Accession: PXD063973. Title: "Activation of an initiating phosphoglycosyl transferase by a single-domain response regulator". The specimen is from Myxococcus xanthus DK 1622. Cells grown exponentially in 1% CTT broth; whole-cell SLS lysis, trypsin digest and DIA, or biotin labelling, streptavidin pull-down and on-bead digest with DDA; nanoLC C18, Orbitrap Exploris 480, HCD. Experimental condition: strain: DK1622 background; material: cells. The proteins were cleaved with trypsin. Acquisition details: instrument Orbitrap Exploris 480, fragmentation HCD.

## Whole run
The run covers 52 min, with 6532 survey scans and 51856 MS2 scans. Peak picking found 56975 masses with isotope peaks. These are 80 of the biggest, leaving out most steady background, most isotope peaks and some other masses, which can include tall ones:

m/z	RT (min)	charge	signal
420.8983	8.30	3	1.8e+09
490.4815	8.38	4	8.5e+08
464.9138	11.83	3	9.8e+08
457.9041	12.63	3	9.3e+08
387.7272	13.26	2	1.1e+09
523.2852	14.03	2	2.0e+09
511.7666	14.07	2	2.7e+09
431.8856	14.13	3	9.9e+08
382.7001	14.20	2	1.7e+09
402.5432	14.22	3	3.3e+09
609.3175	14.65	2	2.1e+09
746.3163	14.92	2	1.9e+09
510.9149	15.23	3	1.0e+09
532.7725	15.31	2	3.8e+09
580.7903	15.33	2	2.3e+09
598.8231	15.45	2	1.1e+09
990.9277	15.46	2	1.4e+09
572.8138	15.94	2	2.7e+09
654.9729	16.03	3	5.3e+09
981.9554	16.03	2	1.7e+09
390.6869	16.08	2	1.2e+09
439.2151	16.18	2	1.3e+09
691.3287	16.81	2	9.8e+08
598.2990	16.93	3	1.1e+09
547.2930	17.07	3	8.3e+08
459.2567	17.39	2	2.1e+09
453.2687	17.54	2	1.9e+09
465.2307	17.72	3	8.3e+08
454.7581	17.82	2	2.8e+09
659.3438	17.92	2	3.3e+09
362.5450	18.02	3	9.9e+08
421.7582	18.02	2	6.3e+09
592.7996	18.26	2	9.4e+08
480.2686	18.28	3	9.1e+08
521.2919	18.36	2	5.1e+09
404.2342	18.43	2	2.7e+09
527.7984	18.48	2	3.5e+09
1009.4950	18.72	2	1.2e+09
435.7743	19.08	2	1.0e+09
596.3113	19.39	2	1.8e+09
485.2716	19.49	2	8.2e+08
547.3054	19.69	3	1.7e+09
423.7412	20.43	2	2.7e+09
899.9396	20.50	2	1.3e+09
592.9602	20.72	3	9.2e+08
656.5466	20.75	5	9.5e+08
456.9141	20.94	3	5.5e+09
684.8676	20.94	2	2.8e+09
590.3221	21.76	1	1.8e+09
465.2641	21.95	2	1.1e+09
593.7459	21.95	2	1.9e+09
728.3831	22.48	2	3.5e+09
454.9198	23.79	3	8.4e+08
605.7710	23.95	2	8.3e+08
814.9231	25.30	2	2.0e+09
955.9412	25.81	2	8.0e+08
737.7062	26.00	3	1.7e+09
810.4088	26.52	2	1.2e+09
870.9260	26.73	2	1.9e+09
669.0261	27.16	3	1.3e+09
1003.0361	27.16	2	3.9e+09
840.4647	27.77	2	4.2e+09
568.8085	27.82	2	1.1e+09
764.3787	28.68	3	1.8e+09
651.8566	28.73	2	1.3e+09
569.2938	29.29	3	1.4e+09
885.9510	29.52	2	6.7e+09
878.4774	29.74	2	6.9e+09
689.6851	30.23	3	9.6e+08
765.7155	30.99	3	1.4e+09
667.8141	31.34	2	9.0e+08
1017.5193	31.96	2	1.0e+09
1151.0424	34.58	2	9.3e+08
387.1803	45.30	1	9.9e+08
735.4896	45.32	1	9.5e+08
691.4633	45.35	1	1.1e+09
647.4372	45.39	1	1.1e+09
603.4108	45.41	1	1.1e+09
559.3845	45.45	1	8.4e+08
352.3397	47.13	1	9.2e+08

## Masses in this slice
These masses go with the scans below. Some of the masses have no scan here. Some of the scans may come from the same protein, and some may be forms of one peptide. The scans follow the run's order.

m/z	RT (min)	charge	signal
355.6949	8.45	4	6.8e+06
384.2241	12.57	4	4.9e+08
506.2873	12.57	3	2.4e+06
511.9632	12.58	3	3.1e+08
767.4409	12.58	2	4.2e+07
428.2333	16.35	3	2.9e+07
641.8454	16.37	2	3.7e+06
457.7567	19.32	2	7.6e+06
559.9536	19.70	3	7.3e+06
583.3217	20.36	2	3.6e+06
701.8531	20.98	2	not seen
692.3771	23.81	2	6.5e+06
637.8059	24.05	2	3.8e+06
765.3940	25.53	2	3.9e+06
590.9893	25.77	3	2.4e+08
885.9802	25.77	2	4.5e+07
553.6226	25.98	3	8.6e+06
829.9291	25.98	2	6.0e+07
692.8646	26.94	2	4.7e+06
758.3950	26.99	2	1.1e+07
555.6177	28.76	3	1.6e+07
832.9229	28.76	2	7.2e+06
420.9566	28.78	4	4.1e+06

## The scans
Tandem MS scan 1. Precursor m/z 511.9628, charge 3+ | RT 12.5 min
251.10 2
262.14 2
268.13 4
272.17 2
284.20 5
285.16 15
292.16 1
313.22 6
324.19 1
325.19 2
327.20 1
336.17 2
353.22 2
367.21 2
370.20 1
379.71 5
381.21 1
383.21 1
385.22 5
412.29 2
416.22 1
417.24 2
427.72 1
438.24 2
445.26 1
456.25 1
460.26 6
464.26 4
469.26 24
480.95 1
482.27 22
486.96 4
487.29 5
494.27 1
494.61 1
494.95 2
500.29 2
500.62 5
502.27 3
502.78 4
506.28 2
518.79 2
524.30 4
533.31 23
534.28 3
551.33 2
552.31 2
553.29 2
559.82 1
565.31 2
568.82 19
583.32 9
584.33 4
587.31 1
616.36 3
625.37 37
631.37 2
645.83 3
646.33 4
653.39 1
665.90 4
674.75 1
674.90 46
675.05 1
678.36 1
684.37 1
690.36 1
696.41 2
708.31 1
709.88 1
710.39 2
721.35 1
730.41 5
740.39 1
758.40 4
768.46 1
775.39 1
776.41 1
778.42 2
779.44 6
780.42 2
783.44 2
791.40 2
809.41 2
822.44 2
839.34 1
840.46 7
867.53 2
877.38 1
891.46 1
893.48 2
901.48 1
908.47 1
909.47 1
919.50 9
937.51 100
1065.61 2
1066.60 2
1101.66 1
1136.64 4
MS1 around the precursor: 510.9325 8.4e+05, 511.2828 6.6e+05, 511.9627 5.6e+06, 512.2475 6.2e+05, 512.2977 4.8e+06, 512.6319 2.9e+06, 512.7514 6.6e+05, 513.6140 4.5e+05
Call: GQVLAKPGSITPHTK (almost certain, 99%)
Source protein: Elongation factor Tu 1 (tuf1, Q1D7V1) (or a close relative)
Ion assignments:
m/z 268.13: b3-NH3
m/z 284.20: int. VLA
m/z 285.16: b3
m/z 292.16: y5++
m/z 313.22: int. LAK
m/z 336.17: int. TPH
m/z 367.21: y3-H2O
m/z 381.21: b4-NH3
m/z 383.21: y7-H2O++
m/z 385.22: y3
m/z 412.29: int. VLAK
m/z 456.25: int. PGSIT
m/z 460.26: y9-H2O++
m/z 464.26: y4-H2O
m/z 469.26: y9++
m/z 482.27: y4
m/z 524.30: y10-H2O++
m/z 533.31: y10++
m/z 559.82: y11-H2O++
m/z 565.31: y5-H2O
m/z 568.82: y11++
m/z 583.32: y5
m/z 616.36: y12-H2O++
m/z 625.37: y12++
m/z 665.90: y13-H2O++
m/z 674.90: y13++
m/z 696.41: y6
m/z 730.41: y14-NH3++
m/z 783.44: y7
m/z 822.44: y8-H2O
m/z 840.46: y8
m/z 919.50: y9-H2O
m/z 937.51: y9
m/z 1065.61: y10
m/z 1136.64: y11

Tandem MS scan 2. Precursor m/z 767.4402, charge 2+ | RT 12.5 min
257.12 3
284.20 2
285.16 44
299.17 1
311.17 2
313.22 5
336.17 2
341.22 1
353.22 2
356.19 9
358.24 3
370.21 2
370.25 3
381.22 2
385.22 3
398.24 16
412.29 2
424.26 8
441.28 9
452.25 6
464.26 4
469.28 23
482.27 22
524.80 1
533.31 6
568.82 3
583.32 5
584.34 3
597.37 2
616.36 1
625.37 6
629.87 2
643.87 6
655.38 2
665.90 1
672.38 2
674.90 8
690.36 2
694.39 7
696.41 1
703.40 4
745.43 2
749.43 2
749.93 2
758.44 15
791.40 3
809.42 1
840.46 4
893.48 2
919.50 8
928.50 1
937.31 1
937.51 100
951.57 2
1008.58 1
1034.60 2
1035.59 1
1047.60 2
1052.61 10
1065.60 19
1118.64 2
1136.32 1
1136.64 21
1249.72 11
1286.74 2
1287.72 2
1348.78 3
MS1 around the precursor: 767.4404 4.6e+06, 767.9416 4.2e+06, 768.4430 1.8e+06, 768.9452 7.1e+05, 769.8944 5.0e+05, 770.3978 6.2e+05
The same neutral mass as scan 1, in a different charge state and at about the same time. The peaks in common include that scan's y8, y9, y10, y10++, y11, y11++, y12++ and y13++.
Call: GQVLAKPGSITPHTK (almost certain, 99%)
Source protein: Elongation factor Tu 1 (tuf1, Q1D7V1) (or a close relative)
Ion assignments:
m/z 284.20: int. VLA
m/z 285.16: b3
m/z 313.22: int. LAK
m/z 336.17: int. TPH
m/z 341.22: int. QVL
m/z 370.25: a4
m/z 381.22: b4-NH3
m/z 385.22: y3
m/z 398.24: b4
m/z 412.29: int. VLAK
m/z 441.28: a5
m/z 452.25: b5-NH3
m/z 464.26: y4-H2O
m/z 469.28: b5
m/z 482.27: y4
m/z 533.31: y10++
m/z 568.82: y11++
m/z 583.32: y5
m/z 597.37: b6
m/z 616.36: y12-H2O++
m/z 625.37: y12++
m/z 643.87: b13++
m/z 665.90: y13-H2O++
m/z 674.90: y13++
m/z 694.39: b14++
m/z 696.41: y6
m/z 758.44: precursor-H2O++
m/z 840.46: y8
m/z 919.50: y9-H2O
m/z 937.51: y9
m/z 951.57: b10
m/z 1034.60: b11-H2O
m/z 1035.59: b11-NH3
m/z 1047.60: y10-H2O
m/z 1052.61: b11
m/z 1065.60: y10
m/z 1118.64: y11-H2O
m/z 1136.64: y11
m/z 1249.72: y12

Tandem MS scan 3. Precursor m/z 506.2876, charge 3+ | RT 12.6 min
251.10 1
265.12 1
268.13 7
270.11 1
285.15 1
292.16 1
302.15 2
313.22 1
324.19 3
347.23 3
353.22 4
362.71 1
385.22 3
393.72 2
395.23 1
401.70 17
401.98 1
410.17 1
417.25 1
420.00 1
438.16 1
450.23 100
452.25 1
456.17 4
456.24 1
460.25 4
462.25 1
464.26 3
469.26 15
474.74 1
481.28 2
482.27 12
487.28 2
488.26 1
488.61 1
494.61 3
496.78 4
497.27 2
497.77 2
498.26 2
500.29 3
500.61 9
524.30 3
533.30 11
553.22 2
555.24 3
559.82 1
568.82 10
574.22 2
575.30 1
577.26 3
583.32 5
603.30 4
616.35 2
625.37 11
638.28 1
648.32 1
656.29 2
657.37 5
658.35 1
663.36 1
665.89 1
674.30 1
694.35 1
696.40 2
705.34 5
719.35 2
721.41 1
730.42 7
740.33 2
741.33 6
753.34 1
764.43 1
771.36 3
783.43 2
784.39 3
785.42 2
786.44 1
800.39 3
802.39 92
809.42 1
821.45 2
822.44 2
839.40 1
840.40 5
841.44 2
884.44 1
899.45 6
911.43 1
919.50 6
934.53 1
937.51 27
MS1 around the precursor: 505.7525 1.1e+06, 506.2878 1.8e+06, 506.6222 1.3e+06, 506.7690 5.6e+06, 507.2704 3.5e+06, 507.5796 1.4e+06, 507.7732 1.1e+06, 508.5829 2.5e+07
Against scan 2, the neutral mass is about 17.02 Da lighter. The peaks in common include scan 2's y3, y4, y5, y6, y9, y10++, y11++ and y12++. Moved by the same mass: scan 2's b3 to 268.13, b5 to 452.25, b10 to 934.53.
Call: GQ(-nh3)VLAKPGSITPHTK (more likely than not, 75%)
Source protein: Elongation factor Tu 1 (tuf1, Q1D7V1) (or a close relative), if the peptide is right
Ion assignments:
m/z 251.10: b3-NH3
m/z 268.13: b3
m/z 292.16: y5++
m/z 313.22: int. LAK
m/z 324.19: int. Q(-nh3)VL
m/z 385.22: y3
m/z 395.23: int. Q(-nh3)VLA
m/z 417.25: y12+++
m/z 452.25: b5
m/z 456.24: int. PGSIT
m/z 460.25: y9-H2O++
m/z 464.26: y4-H2O
m/z 469.26: y9++
m/z 482.27: y4
m/z 487.28: y14+++
m/z 500.29: precursor-H2O+++
m/z 500.61: precursor-NH3+++
m/z 524.30: y10-H2O++
m/z 533.30: y10++
m/z 559.82: y11-H2O++
m/z 568.82: y11++
m/z 583.32: y5
m/z 616.35: y12-H2O++
m/z 625.37: y12++
m/z 665.89: y13-H2O++
m/z 696.40: y6
m/z 721.41: y14-H2O++
m/z 730.42: y14++
m/z 783.43: y7
m/z 821.45: b9
m/z 822.44: y8-H2O
m/z 919.50: y9-H2O
m/z 934.53: b10
m/z 937.51: y9

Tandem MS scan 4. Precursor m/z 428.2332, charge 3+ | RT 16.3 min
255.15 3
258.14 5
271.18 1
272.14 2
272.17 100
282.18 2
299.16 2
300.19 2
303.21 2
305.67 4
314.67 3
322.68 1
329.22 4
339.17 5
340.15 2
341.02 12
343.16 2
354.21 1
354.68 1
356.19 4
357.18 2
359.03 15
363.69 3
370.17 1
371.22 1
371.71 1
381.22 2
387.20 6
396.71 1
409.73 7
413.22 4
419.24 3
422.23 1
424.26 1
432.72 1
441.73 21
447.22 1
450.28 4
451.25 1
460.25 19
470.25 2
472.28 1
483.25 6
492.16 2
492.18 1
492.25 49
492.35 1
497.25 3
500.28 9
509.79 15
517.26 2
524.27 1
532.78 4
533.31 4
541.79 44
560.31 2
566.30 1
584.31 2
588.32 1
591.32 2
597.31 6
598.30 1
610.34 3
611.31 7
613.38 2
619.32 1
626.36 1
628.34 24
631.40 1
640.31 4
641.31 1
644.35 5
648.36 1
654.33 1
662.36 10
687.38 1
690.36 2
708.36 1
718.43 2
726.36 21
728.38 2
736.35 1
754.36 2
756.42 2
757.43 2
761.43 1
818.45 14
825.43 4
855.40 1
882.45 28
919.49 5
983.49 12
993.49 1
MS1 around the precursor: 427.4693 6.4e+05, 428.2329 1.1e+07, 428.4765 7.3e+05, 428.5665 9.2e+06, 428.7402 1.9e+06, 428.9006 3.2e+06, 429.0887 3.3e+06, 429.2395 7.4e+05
Call: TVVTGVEM(ox)FRK (almost certain, 99%)
Source protein: Elongation factor Tu 1 (tuf1, Q1D7V1) (or a close relative)
Ion assignments:
m/z 258.14: int. VTG
m/z 282.18: b3-H2O
m/z 299.16: y4++
m/z 300.19: b3
m/z 303.21: y2
m/z 354.68: y5-H2O++
m/z 363.69: y5++
m/z 381.22: y6-CH4SO++
m/z 409.73: y7-CH4SO++
m/z 413.22: y6++
m/z 422.23: precursor-H2O+++
m/z 432.72: y7-H2O++
m/z 441.73: y7++
m/z 450.28: y3
m/z 460.25: y8-CH4SO++
m/z 483.25: y8-H2O++
m/z 492.25: y8++
m/z 509.79: y9-CH4SO++
m/z 532.78: y9-H2O++
m/z 541.79: y9++
m/z 591.32: y10++
m/z 597.31: y4
m/z 662.36: y5-CH4SO
m/z 708.36: y5-H2O
m/z 726.36: y5
m/z 761.43: y6-CH4SO
m/z 818.45: y7-CH4SO
m/z 825.43: y6
m/z 882.45: y7
m/z 919.49: y8-CH4SO
m/z 983.49: y8

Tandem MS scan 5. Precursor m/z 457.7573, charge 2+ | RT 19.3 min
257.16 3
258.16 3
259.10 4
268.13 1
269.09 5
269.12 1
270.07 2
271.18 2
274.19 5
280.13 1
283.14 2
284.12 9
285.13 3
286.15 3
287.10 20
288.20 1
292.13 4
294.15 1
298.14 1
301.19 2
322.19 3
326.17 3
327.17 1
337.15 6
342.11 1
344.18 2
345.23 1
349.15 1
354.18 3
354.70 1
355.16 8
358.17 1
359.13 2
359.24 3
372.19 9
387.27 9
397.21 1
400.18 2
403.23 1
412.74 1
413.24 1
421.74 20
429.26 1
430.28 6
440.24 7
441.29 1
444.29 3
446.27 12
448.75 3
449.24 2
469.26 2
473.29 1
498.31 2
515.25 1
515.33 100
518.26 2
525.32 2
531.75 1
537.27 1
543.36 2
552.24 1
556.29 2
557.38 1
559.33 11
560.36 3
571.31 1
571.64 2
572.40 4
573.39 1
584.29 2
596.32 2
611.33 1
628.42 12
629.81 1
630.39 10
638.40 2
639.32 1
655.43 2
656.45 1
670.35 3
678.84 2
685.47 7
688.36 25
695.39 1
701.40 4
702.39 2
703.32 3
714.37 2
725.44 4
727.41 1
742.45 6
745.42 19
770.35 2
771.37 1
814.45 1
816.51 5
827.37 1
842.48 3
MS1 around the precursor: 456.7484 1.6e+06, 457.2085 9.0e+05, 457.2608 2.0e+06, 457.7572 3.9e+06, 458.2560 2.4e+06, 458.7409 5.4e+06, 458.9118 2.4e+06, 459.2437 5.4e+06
Call: GDNIGALVR (almost certain, 98%)
Source protein: Elongation factor Tu 1 (tuf1, Q1D7V1) (or a close relative)
Ion assignments:
m/z 257.16: y2-NH3
m/z 259.10: a3
m/z 269.09: b3-H2O
m/z 270.07: b3-NH3
m/z 274.19: y2
m/z 287.10: b3
m/z 372.19: a4
m/z 387.27: y3
m/z 400.18: b4
m/z 441.29: y4-NH3
m/z 448.75: precursor-H2O++
m/z 449.24: precursor-NH3++
m/z 498.31: y5-NH3
m/z 515.33: y5
m/z 628.42: y6
m/z 725.44: y7-NH3
m/z 742.45: y7

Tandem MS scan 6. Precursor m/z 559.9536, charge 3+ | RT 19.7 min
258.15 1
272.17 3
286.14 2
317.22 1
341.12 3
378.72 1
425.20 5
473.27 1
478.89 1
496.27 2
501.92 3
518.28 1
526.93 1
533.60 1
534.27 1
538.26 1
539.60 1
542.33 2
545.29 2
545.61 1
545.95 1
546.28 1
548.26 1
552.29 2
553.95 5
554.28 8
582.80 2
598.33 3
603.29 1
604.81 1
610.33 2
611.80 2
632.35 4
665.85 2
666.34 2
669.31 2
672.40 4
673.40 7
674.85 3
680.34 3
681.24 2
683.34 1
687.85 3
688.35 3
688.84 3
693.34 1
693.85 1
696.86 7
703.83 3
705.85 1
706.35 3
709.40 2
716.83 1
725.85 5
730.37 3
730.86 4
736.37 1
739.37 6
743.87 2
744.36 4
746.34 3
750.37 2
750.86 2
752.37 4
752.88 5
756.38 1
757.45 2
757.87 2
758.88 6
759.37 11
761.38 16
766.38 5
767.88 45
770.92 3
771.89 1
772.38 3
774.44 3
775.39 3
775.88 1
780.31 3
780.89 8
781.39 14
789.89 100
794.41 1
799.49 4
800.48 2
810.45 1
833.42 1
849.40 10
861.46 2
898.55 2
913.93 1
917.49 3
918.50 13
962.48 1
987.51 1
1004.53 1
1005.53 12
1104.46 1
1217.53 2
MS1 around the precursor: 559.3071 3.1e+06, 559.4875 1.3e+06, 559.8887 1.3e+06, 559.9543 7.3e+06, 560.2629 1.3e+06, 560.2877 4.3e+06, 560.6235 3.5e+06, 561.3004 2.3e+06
Call: VGEEVEVVGLRPTQK plus a calcium ion in place of two protons (+37.947 Da), site not determined (highly likely, 90%)
Source protein: Elongation factor Tu 1 (tuf1, Q1D7V1) (or a close relative)
Ion assignments:
m/z 258.15: a3
m/z 286.14: b3
m/z 473.27: y4
m/z 526.93: y14+++
m/z 553.95: precursor-H2O+++
m/z 554.28: precursor-NH3+++
m/z 603.29: b11++
m/z 632.35: y11++
m/z 681.24: b6
m/z 687.85: y12-H2O++
m/z 688.35: y12-NH3++
m/z 693.34: b13-H2O++
m/z 696.86: y12++
m/z 752.88: y13-NH3++
m/z 757.87: b14-NH3++
m/z 761.38: y13++
m/z 766.38: b14++
m/z 780.31: b7
m/z 780.89: y14-H2O++
m/z 781.39: y14-NH3++
m/z 789.89: y14++
m/z 799.49: y7
m/z 898.55: y8

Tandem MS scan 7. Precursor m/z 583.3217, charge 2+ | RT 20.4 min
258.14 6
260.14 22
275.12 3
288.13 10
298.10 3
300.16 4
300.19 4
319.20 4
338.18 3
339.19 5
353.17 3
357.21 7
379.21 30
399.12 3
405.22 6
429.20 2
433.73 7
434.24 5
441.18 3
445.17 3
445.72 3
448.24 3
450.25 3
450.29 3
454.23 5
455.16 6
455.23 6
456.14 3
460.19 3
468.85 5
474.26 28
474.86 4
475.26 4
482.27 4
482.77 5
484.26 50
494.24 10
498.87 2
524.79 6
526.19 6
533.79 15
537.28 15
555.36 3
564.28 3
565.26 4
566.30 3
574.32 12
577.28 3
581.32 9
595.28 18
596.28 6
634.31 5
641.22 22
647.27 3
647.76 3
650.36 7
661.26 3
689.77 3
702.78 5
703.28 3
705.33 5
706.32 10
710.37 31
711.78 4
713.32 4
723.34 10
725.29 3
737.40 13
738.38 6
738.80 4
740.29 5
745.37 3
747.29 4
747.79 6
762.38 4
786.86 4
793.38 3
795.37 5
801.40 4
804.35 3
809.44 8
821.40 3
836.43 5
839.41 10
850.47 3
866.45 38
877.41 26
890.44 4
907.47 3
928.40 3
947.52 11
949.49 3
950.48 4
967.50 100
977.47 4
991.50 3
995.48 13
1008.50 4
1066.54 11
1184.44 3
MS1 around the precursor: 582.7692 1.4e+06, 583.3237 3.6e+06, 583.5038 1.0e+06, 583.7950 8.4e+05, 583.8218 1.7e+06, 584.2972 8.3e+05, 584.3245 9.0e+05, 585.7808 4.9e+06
Compared with scan 4, this peptide measures about 117.05 Da lighter. Shared peaks include scan 4's y3. Shifted by that mass, divided by the ion's charge: that scan's y8 to 866.45 (y7 here), y8++ to 433.73 (y7++ here).
Call: VVTGVEMFRK (almost certain, 99%)
Source protein: Elongation factor Tu 1 (tuf1, Q1D7V1) (or a close relative)
Ion assignments:
m/z 258.14: int. VTG
m/z 300.19: b3
m/z 357.21: b4
m/z 405.22: y6++
m/z 433.73: y7++
m/z 450.29: y3
m/z 475.26: y8-H2O++
m/z 484.26: y8++
m/z 524.79: y9-H2O++
m/z 533.79: y9++
m/z 574.32: precursor-H2O++
m/z 581.32: y4
m/z 710.37: y5
m/z 809.44: y6
m/z 866.45: y7
m/z 949.49: y8-H2O
m/z 950.48: y8-NH3
m/z 967.50: y8

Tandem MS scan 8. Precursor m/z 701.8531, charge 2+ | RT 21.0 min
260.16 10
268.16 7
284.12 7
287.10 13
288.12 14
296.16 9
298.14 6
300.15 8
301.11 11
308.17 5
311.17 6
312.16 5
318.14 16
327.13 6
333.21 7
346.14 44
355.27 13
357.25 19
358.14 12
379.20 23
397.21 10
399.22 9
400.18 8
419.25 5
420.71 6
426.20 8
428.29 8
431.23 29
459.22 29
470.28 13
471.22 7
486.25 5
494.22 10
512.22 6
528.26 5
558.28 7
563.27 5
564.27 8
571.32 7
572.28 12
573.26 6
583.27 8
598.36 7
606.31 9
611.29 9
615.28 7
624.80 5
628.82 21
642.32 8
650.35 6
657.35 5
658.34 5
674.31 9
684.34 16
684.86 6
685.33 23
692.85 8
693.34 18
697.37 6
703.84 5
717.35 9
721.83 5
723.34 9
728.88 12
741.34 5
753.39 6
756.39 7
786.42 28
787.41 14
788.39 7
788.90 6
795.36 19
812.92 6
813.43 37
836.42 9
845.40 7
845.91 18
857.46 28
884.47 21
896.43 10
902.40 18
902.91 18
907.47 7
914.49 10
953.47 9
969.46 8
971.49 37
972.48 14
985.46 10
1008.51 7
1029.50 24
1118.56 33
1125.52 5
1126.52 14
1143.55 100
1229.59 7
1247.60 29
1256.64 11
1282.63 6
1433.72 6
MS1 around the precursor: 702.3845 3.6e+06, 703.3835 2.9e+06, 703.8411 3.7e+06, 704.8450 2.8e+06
Call: KLLDQGMAGDNIGA (almost certain, 99%)
Source protein: Elongation factor Tu 1 (tuf1, Q1D7V1) (or a close relative)
Ion assignments:
m/z 260.16: y3
m/z 287.10: int. GDN
m/z 301.11: int. DQG
m/z 355.27: b3
m/z 358.14: int. AGDN
m/z 400.18: int. GDNI
m/z 420.71: b8-NH3++
m/z 471.22: y5-H2O
m/z 563.27: b11-H2O++
m/z 572.28: b11++
m/z 598.36: b5
m/z 628.82: b12++
m/z 692.85: precursor-H2O++
m/z 693.34: precursor-NH3++
m/z 786.42: b7
m/z 857.46: b8
m/z 914.49: b9
m/z 1029.50: b10
m/z 1125.52: b11-H2O
m/z 1126.52: b11-NH3
m/z 1143.55: b11
m/z 1256.64: b12

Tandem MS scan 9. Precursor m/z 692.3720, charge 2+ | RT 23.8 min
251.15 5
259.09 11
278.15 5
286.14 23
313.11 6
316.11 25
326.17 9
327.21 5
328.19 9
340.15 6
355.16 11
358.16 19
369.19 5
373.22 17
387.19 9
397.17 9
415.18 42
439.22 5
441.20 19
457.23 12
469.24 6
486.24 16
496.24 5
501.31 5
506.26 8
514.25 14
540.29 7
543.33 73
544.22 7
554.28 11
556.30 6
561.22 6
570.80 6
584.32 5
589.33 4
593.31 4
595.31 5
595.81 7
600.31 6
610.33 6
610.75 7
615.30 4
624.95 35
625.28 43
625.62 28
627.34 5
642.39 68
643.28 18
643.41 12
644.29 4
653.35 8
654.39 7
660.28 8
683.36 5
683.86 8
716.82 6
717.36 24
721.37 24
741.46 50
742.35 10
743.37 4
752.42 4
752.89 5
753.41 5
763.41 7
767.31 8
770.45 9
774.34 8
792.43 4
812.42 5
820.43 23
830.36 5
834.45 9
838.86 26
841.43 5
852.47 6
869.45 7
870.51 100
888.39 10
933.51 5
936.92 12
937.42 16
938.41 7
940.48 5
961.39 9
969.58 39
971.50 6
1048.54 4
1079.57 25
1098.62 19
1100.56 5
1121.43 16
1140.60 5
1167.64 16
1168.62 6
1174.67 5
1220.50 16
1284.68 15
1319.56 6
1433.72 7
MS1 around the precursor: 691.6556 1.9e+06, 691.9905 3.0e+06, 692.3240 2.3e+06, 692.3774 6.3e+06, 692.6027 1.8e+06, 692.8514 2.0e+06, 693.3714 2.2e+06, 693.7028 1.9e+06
Call: VGEEVEVVGLRPT (highly likely, 90%)
Source protein: Elongation factor Tu 1 (tuf1, Q1D7V1) (or a close relative)
Ion assignments:
m/z 259.09: int. EE
m/z 286.14: b3
m/z 316.11: int. GEE
m/z 327.21: int. GLR
m/z 328.19: int. VEV
m/z 340.15: int. EEV-H2O
m/z 358.16: int. EEV
m/z 373.22: y3
m/z 387.19: a4
m/z 397.17: b4-H2O
m/z 415.18: b4
m/z 457.23: int. EVEV
m/z 496.24: b5-H2O
m/z 514.25: b5
m/z 543.33: y5
m/z 584.32: b11++
m/z 625.28: b6-H2O
m/z 642.39: y6
m/z 683.36: precursor-H2O++
m/z 683.86: precursor-NH3++
m/z 741.46: y7
m/z 742.35: b7
m/z 841.43: b8
m/z 870.51: y8
m/z 969.58: y9
m/z 1098.62: y10
m/z 1167.64: b11
m/z 1284.68: y12

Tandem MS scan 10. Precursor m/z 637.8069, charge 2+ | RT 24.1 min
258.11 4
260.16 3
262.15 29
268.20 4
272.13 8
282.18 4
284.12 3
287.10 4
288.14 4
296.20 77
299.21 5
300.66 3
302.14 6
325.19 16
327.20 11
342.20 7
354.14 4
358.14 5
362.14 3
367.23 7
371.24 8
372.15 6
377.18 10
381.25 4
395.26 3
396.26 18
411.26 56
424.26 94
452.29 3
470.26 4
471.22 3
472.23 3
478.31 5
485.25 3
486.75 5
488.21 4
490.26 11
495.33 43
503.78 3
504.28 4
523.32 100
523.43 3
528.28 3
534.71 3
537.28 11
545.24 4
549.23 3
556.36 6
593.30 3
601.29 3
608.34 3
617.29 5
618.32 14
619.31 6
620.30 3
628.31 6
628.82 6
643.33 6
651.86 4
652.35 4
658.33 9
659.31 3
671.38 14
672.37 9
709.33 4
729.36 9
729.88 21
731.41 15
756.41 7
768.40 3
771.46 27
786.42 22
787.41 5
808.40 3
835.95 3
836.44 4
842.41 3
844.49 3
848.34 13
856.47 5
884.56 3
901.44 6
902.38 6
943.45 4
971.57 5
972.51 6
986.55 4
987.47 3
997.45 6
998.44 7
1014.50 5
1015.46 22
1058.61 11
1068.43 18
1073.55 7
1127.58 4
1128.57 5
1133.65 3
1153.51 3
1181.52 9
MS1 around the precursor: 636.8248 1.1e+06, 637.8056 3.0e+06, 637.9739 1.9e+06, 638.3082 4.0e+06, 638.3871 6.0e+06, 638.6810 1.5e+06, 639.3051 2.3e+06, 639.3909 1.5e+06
Against scan 8, this peptide measures about 128.09 Da lighter. Recurring here: that scan's y3. Shifted by that mass: scan 8's b5 to 470.26 (b4 here), b7 to 658.33 (b6 here), b8 to 729.36 (b7 here), b11 to 1015.46 (b10 here).
Call: LLDQGMAGDNIGA (about even, 55%)
Source protein: Elongation factor Tu 1 (tuf1, Q1D7V1) (or a close relative), if the peptide is right
Ion assignments:
m/z 260.16: y3
m/z 342.20: b3
m/z 470.26: b4
m/z 471.22: y5-H2O
m/z 617.29: y7
m/z 658.33: b6
m/z 729.36: b7
m/z 997.45: b10-H2O
m/z 998.44: b10-NH3
m/z 1015.46: b10

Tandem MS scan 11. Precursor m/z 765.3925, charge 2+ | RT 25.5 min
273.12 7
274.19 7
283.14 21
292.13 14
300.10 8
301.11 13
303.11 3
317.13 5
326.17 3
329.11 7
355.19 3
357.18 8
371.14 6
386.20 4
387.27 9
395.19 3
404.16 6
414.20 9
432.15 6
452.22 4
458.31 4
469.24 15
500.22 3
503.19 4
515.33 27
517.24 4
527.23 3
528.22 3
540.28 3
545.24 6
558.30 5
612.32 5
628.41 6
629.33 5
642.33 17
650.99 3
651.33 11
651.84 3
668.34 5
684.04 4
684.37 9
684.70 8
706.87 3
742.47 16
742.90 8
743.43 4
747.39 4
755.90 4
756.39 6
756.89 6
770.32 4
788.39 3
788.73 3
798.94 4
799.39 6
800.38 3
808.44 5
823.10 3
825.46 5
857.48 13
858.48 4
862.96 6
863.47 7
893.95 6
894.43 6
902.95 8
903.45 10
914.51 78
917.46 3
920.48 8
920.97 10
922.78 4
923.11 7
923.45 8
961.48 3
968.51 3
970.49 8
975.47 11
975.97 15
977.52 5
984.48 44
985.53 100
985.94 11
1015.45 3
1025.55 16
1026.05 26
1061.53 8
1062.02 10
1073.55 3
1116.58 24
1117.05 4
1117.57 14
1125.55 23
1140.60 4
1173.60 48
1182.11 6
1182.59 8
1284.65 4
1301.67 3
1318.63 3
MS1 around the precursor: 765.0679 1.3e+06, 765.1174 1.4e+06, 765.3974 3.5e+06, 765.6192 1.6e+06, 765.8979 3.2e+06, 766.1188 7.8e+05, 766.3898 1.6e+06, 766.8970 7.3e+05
Against scan 5, the neutral mass is about 615.27 Da heavier. Recurring here: that scan's y2, y3, y5 and y6. Shifted by that mass: that scan's b4 to 1015.45 (b10 here).
Call: LDQGMAGDNIGALVR (almost certain, 99%)
Source protein: Elongation factor Tu 1 (tuf1, Q1D7V1) (or a close relative)
Ion assignments:
m/z 274.19: y2
m/z 301.11: int. DQG
m/z 317.13: int. QGM
m/z 357.18: b3
m/z 386.20: a4
m/z 387.27: y3
m/z 414.20: b4
m/z 458.31: y4
m/z 515.33: y5
m/z 517.24: a5
m/z 527.23: b5-H2O
m/z 528.22: b5-NH3
m/z 545.24: b5
m/z 628.41: y6
m/z 642.33: y13-H2O++
m/z 756.39: precursor-H2O++
m/z 756.89: precursor-H2O++ isotope
m/z 857.48: y8
m/z 914.51: y9
m/z 968.51: y10-NH3
m/z 985.53: y10
m/z 1015.45: b10
m/z 1116.58: y11
m/z 1173.60: y12
m/z 1284.65: y13-NH3
m/z 1301.67: y13

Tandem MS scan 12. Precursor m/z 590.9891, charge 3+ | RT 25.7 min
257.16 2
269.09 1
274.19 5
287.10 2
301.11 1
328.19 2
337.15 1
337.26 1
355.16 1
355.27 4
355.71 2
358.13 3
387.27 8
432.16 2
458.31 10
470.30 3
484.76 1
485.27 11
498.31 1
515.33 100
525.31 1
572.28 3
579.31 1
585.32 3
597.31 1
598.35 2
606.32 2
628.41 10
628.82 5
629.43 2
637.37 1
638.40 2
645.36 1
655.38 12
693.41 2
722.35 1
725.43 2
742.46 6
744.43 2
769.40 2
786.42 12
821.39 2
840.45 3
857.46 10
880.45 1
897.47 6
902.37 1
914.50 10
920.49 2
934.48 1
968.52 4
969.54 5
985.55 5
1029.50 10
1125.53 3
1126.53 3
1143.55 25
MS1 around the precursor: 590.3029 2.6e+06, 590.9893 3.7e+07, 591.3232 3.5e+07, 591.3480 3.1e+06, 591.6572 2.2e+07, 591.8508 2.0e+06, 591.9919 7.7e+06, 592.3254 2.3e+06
Against scan 11, this peptide measures about 241.18 Da heavier. Recurring here: scan 11's y2, y3, y4, y5, y6, y9 and y10. Shifted by that mass: that scan's b3 to 598.35 (b5 here), b4 to 655.38 (b6 here), b5 to 786.42 (b7 here).
Call: KLLDQGMAGDNIGALVR (almost certain, 99%)
Source protein: Elongation factor Tu 1 (tuf1, Q1D7V1) (or a close relative)
Ion assignments:
m/z 257.16: y2-NH3
m/z 274.19: y2
m/z 287.10: int. GDN
m/z 301.11: int. DQG
m/z 328.19: b6++
m/z 337.26: b3-H2O
m/z 355.27: b3
m/z 358.13: int. AGDN
m/z 387.27: y3
m/z 432.16: int. DQGM
m/z 458.31: y4
m/z 470.30: b4
m/z 484.76: y10-NH3++
m/z 498.31: y5-NH3
m/z 515.33: y5
m/z 572.28: b11++
m/z 585.32: precursor-NH3+++
m/z 598.35: b5
m/z 628.41: y6
m/z 628.82: b12++
m/z 637.37: b6-H2O
m/z 655.38: b6
m/z 725.43: y7-NH3
m/z 742.46: y7
m/z 786.42: b7
m/z 840.45: y8-NH3
m/z 857.46: b8
m/z 897.47: y9-NH3
m/z 914.50: y9
m/z 968.52: y10-NH3
m/z 985.55: y10
m/z 1029.50: b10
m/z 1125.53: b11-H2O
m/z 1126.53: b11-H2O isotope
m/z 1143.55: b11

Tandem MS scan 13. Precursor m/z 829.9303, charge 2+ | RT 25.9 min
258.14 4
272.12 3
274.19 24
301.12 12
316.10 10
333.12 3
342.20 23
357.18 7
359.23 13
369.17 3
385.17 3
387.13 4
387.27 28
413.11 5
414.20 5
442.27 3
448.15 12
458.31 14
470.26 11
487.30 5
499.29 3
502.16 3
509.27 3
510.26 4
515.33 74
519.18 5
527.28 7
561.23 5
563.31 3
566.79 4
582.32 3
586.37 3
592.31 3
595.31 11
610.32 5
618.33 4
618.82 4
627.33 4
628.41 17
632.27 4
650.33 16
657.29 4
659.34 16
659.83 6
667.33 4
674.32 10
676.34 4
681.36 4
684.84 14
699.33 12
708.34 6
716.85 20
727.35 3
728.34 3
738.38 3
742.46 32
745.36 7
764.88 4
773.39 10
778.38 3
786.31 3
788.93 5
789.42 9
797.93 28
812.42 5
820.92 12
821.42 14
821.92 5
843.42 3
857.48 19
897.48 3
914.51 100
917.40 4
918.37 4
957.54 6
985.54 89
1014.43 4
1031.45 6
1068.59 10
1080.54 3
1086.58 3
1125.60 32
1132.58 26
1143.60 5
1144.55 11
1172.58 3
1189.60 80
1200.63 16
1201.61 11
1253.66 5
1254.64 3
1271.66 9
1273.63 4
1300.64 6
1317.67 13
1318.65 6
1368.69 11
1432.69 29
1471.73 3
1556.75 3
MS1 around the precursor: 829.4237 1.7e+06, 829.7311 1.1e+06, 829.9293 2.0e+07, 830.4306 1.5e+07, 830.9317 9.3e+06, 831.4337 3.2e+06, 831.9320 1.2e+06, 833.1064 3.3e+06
Relative to scan 12, this peptide measures about 112.10 Da lighter. The peaks in common include that scan's y2, y3, y4, y5, y6, y7, y9 and y10. Shifted by that mass: scan 12's b7 to 674.32 (b6 here), b8 to 745.36 (b7 here), b10 to 917.40 (b9 here), b11 to 1031.45 (b10 here).
Call: LLDQGM(ox)AGDNIGALVR (almost certain, 99%)
Source protein: Elongation factor Tu 1 (tuf1, Q1D7V1) (or a close relative)
Ion assignments:
m/z 274.19: y2
m/z 301.12: int. DQG
m/z 333.12: int. QGM(ox)
m/z 342.20: b3
m/z 357.18: int. LDQ
m/z 387.27: y3
m/z 414.20: int. LDQG
m/z 442.27: a4
m/z 448.15: int. DQGM(ox)
m/z 458.31: y4
m/z 470.26: b4
m/z 499.29: a5
m/z 509.27: b5-H2O
m/z 510.26: b5-NH3
m/z 515.33: y5
m/z 527.28: b5
m/z 563.31: y12-CH4SO++
m/z 566.79: y11++
m/z 595.31: y12++
m/z 610.32: b6-CH4SO
m/z 627.33: y13-CH4SO++
m/z 628.41: y6
m/z 650.33: y13-H2O++
m/z 657.29: b6-NH3
m/z 659.34: y13++
m/z 674.32: b6
m/z 681.36: b7-CH4SO
m/z 684.84: y14-CH4SO++
m/z 708.34: y14-NH3++
m/z 716.85: y14++
m/z 727.35: b7-H2O
m/z 742.46: y7
m/z 745.36: b7
m/z 764.88: y15-NH3++
m/z 773.39: y15++
m/z 797.93: precursor-CH4SO++
m/z 820.92: precursor-H2O++
m/z 821.42: precursor-NH3++
m/z 857.48: y8
m/z 897.48: y9-NH3
m/z 914.51: y9
m/z 917.40: b9
m/z 985.54: y10
m/z 1031.45: b10
m/z 1068.59: y11-CH4SO
m/z 1080.54: b11-CH4SO
m/z 1125.60: y12-CH4SO
m/z 1132.58: y11
m/z 1172.58: y12-NH3
m/z 1189.60: y12
m/z 1253.66: y13-CH4SO
m/z 1300.64: y13-NH3
m/z 1317.67: y13
m/z 1368.69: y14-CH4SO
m/z 1432.69: y14

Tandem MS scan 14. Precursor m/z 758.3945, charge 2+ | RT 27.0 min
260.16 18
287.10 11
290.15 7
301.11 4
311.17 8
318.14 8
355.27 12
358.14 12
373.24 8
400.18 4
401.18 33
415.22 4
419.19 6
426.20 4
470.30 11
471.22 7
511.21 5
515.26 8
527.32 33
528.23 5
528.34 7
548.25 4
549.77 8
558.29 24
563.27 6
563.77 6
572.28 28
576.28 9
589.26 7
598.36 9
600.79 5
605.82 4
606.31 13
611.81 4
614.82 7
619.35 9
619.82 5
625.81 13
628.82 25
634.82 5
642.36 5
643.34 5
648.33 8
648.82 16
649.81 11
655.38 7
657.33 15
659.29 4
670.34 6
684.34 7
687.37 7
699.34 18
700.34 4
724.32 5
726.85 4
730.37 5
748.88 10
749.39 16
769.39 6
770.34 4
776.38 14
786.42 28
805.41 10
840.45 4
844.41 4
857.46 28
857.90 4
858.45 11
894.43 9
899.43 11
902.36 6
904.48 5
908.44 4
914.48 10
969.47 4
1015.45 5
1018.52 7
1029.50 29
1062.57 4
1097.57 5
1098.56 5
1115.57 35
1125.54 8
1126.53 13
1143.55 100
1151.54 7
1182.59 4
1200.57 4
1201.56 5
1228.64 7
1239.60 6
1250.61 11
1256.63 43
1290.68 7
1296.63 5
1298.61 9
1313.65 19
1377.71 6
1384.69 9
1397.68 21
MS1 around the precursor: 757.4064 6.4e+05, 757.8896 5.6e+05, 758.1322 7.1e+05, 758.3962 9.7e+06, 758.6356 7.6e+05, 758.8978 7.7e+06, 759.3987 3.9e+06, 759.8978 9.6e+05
Against scan 8, this peptide measures about 113.08 Da heavier. The peaks in common include that scan's b7, b8, b9, b10, b11, b11++, b12 and b12++. Moved by the same mass: that scan's y3 to 373.24 (y4 here).
Call: KLLDQGMAGDNIGAL (almost certain, 99%)
Source protein: Elongation factor Tu 1 (tuf1, Q1D7V1) (or a close relative)
Ion assignments:
m/z 260.16: y3
m/z 287.10: int. GDN
m/z 301.11: int. DQG
m/z 355.27: b3
m/z 358.14: int. AGDN
m/z 373.24: y4
m/z 400.18: int. GDNI
m/z 470.30: b4
m/z 515.26: b10++
m/z 563.27: b11-H2O++
m/z 563.77: b11-NH3++
m/z 572.28: b11++
m/z 598.36: b5
m/z 619.82: b12-H2O++
m/z 628.82: b12++
m/z 648.33: b13-H2O++
m/z 648.82: b13-NH3++
m/z 655.38: b6
m/z 657.33: b13++
m/z 684.34: b14-NH3++
m/z 730.37: y8
m/z 749.39: precursor-H2O++
m/z 769.39: b7-NH3
m/z 786.42: b7
m/z 857.46: b8
m/z 914.48: b9
m/z 1029.50: b10
m/z 1125.54: b11-H2O
m/z 1126.53: b11-NH3
m/z 1143.55: b11
m/z 1228.64: a12
m/z 1239.60: b12-NH3
m/z 1256.63: b12
m/z 1296.63: b13-NH3
m/z 1313.65: b13
m/z 1384.69: b14

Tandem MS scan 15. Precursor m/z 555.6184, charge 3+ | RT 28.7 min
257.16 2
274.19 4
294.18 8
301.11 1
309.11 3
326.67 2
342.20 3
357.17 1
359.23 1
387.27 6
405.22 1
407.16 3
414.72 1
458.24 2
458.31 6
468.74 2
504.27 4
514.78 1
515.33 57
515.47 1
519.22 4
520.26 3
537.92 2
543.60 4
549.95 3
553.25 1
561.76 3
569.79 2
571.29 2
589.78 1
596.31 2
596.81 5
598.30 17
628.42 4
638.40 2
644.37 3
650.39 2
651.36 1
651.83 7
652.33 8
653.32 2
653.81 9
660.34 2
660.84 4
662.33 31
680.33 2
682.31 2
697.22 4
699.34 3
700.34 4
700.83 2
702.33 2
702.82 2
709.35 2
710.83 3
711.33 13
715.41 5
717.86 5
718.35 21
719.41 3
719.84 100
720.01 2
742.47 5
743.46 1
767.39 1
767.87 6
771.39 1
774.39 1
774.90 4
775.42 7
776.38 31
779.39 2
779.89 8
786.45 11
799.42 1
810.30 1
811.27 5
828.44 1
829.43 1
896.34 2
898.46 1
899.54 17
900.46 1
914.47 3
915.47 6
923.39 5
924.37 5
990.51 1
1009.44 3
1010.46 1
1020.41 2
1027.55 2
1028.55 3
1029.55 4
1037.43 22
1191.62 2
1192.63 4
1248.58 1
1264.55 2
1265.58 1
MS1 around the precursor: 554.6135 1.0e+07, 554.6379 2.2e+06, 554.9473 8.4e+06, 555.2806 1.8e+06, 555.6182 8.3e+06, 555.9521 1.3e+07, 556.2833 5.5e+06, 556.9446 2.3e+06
Compared with scan 13, the neutral mass is about 5.99 Da heavier. Recurring here: that scan's b3, y2, y3, y4, y5 and y6. Shifted by that mass, divided by the ion's charge: that scan's b9 to 923.39, b10 to 1037.43, y11++ to 569.79, y12++ to 598.30, y13++ to 662.33.
Call: LLDQGMAGDNIGALVR with a sodium ion in place of a proton (+21.982 Da); the site is not settled (highly likely, 90%)
Source protein: Elongation factor Tu 1 (tuf1, Q1D7V1) (or a close relative)
Ion assignments:
m/z 257.16: y2-NH3
m/z 274.19: y2
m/z 301.11: int. DQG
m/z 342.20: b3
m/z 357.17: int. LDQ
m/z 387.27: y3
m/z 458.31: y4
m/z 468.74: y9++
m/z 504.27: y10++
m/z 515.33: y5
m/z 569.79: y11++
m/z 589.78: y12-NH3++
m/z 598.30: y12++
m/z 628.42: y6
m/z 653.32: y13-H2O++
m/z 653.81: y13-NH3++
m/z 662.33: y13++
m/z 710.83: y14-H2O++
m/z 711.33: y14-NH3++
m/z 719.84: y14++
m/z 767.87: y15-NH3++
m/z 776.38: y15++
m/z 923.39: b9
m/z 1009.44: a10
m/z 1020.41: b10-NH3
m/z 1037.43: b10

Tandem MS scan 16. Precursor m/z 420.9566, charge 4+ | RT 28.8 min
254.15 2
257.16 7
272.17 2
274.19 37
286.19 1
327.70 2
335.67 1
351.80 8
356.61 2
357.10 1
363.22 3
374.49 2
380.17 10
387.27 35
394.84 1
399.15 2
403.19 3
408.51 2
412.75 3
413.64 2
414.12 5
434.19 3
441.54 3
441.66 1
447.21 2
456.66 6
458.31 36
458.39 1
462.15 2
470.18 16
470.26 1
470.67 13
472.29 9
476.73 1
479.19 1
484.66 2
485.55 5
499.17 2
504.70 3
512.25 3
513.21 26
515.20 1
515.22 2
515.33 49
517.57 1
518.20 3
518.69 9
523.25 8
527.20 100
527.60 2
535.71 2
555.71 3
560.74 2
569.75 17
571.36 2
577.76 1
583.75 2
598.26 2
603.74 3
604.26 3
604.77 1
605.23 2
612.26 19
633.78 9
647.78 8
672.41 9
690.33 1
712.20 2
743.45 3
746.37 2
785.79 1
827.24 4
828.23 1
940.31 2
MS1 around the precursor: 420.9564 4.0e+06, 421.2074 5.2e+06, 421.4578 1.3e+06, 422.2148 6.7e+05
Compared with scan 15, the neutral mass is about 15.96 Da heavier. Shared peaks include that scan's y2, y3, y4 and y5. Moved by the same mass, divided by the ion's charge: scan 15's y9++ to 476.73, y10++ to 512.25.
Call: LLDQGMAGDNIGALVR plus a calcium ion in place of two protons (+37.947 Da), site not determined (highly likely, 90%)
Source protein: Elongation factor Tu 1 (tuf1, Q1D7V1) (or a close relative)
Ion assignments:
m/z 257.16: y2-NH3
m/z 274.19: y2
m/z 363.22: y7-NH3++
m/z 387.27: y3
m/z 458.31: y4
m/z 470.26: b4
m/z 476.73: y9++
m/z 512.25: y10++
m/z 515.33: y5

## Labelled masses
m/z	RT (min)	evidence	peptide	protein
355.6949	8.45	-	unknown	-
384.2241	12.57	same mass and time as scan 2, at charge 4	GQVLAKPGSITPHTK	tuf1 (or a close relative)
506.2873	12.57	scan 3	GQ(-nh3)VLAKPGSITPHTK (uncertain)	tuf1 (or a close relative), if the peptide is right
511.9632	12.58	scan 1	GQVLAKPGSITPHTK	tuf1 (or a close relative)
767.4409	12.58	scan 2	GQVLAKPGSITPHTK	tuf1 (or a close relative)
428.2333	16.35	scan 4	TVVTGVEM(ox)FRK	tuf1 (or a close relative)
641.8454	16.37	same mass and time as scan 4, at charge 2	TVVTGVEM(ox)FRK	tuf1 (or a close relative)
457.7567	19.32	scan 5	GDNIGALVR	tuf1 (or a close relative)
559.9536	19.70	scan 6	VGEEVEVVGLRPTQK plus a calcium ion in place of two protons (+37.947 Da), site not determined	tuf1 (or a close relative)
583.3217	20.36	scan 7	VVTGVEMFRK	tuf1 (or a close relative)
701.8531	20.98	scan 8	KLLDQGMAGDNIGA	tuf1 (or a close relative)
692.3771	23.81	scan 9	VGEEVEVVGLRPT	tuf1 (or a close relative)
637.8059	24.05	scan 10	LLDQGMAGDNIGA (uncertain)	tuf1 (or a close relative), if the peptide is right
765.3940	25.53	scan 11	LDQGMAGDNIGALVR	tuf1 (or a close relative)
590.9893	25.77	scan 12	KLLDQGMAGDNIGALVR	tuf1 (or a close relative)
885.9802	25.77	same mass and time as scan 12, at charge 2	KLLDQGMAGDNIGALVR	tuf1 (or a close relative)
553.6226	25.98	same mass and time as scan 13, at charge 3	LLDQGM(ox)AGDNIGALVR	tuf1 (or a close relative)
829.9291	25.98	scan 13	LLDQGM(ox)AGDNIGALVR	tuf1 (or a close relative)
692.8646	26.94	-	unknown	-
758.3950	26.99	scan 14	KLLDQGMAGDNIGAL	tuf1 (or a close relative)
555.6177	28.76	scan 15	LLDQGMAGDNIGALVR with a sodium ion in place of a proton (+21.982 Da) (unlocalised)	tuf1 (or a close relative)
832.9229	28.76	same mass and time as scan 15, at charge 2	LLDQGMAGDNIGALVR with a sodium ion in place of a proton (+21.982 Da); the site is not settled	tuf1 (or a close relative)
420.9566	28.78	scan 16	LLDQGMAGDNIGALVR + a calcium ion in place of two protons (+37.947 Da) (site open)	tuf1 (or a close relative)

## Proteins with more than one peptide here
- Scans 1, 2, 4, 5, 6, 7, 8, 9, 11, 12, 13, 14, 15 and 16: 11 peptides of Elongation factor Tu 1 (tuf1, Q1D7V1). These scans cover residues 241-282 and 292-306 of its 396 residues. Each could also come from a close relative. Scans 3 and 10 may belong here too.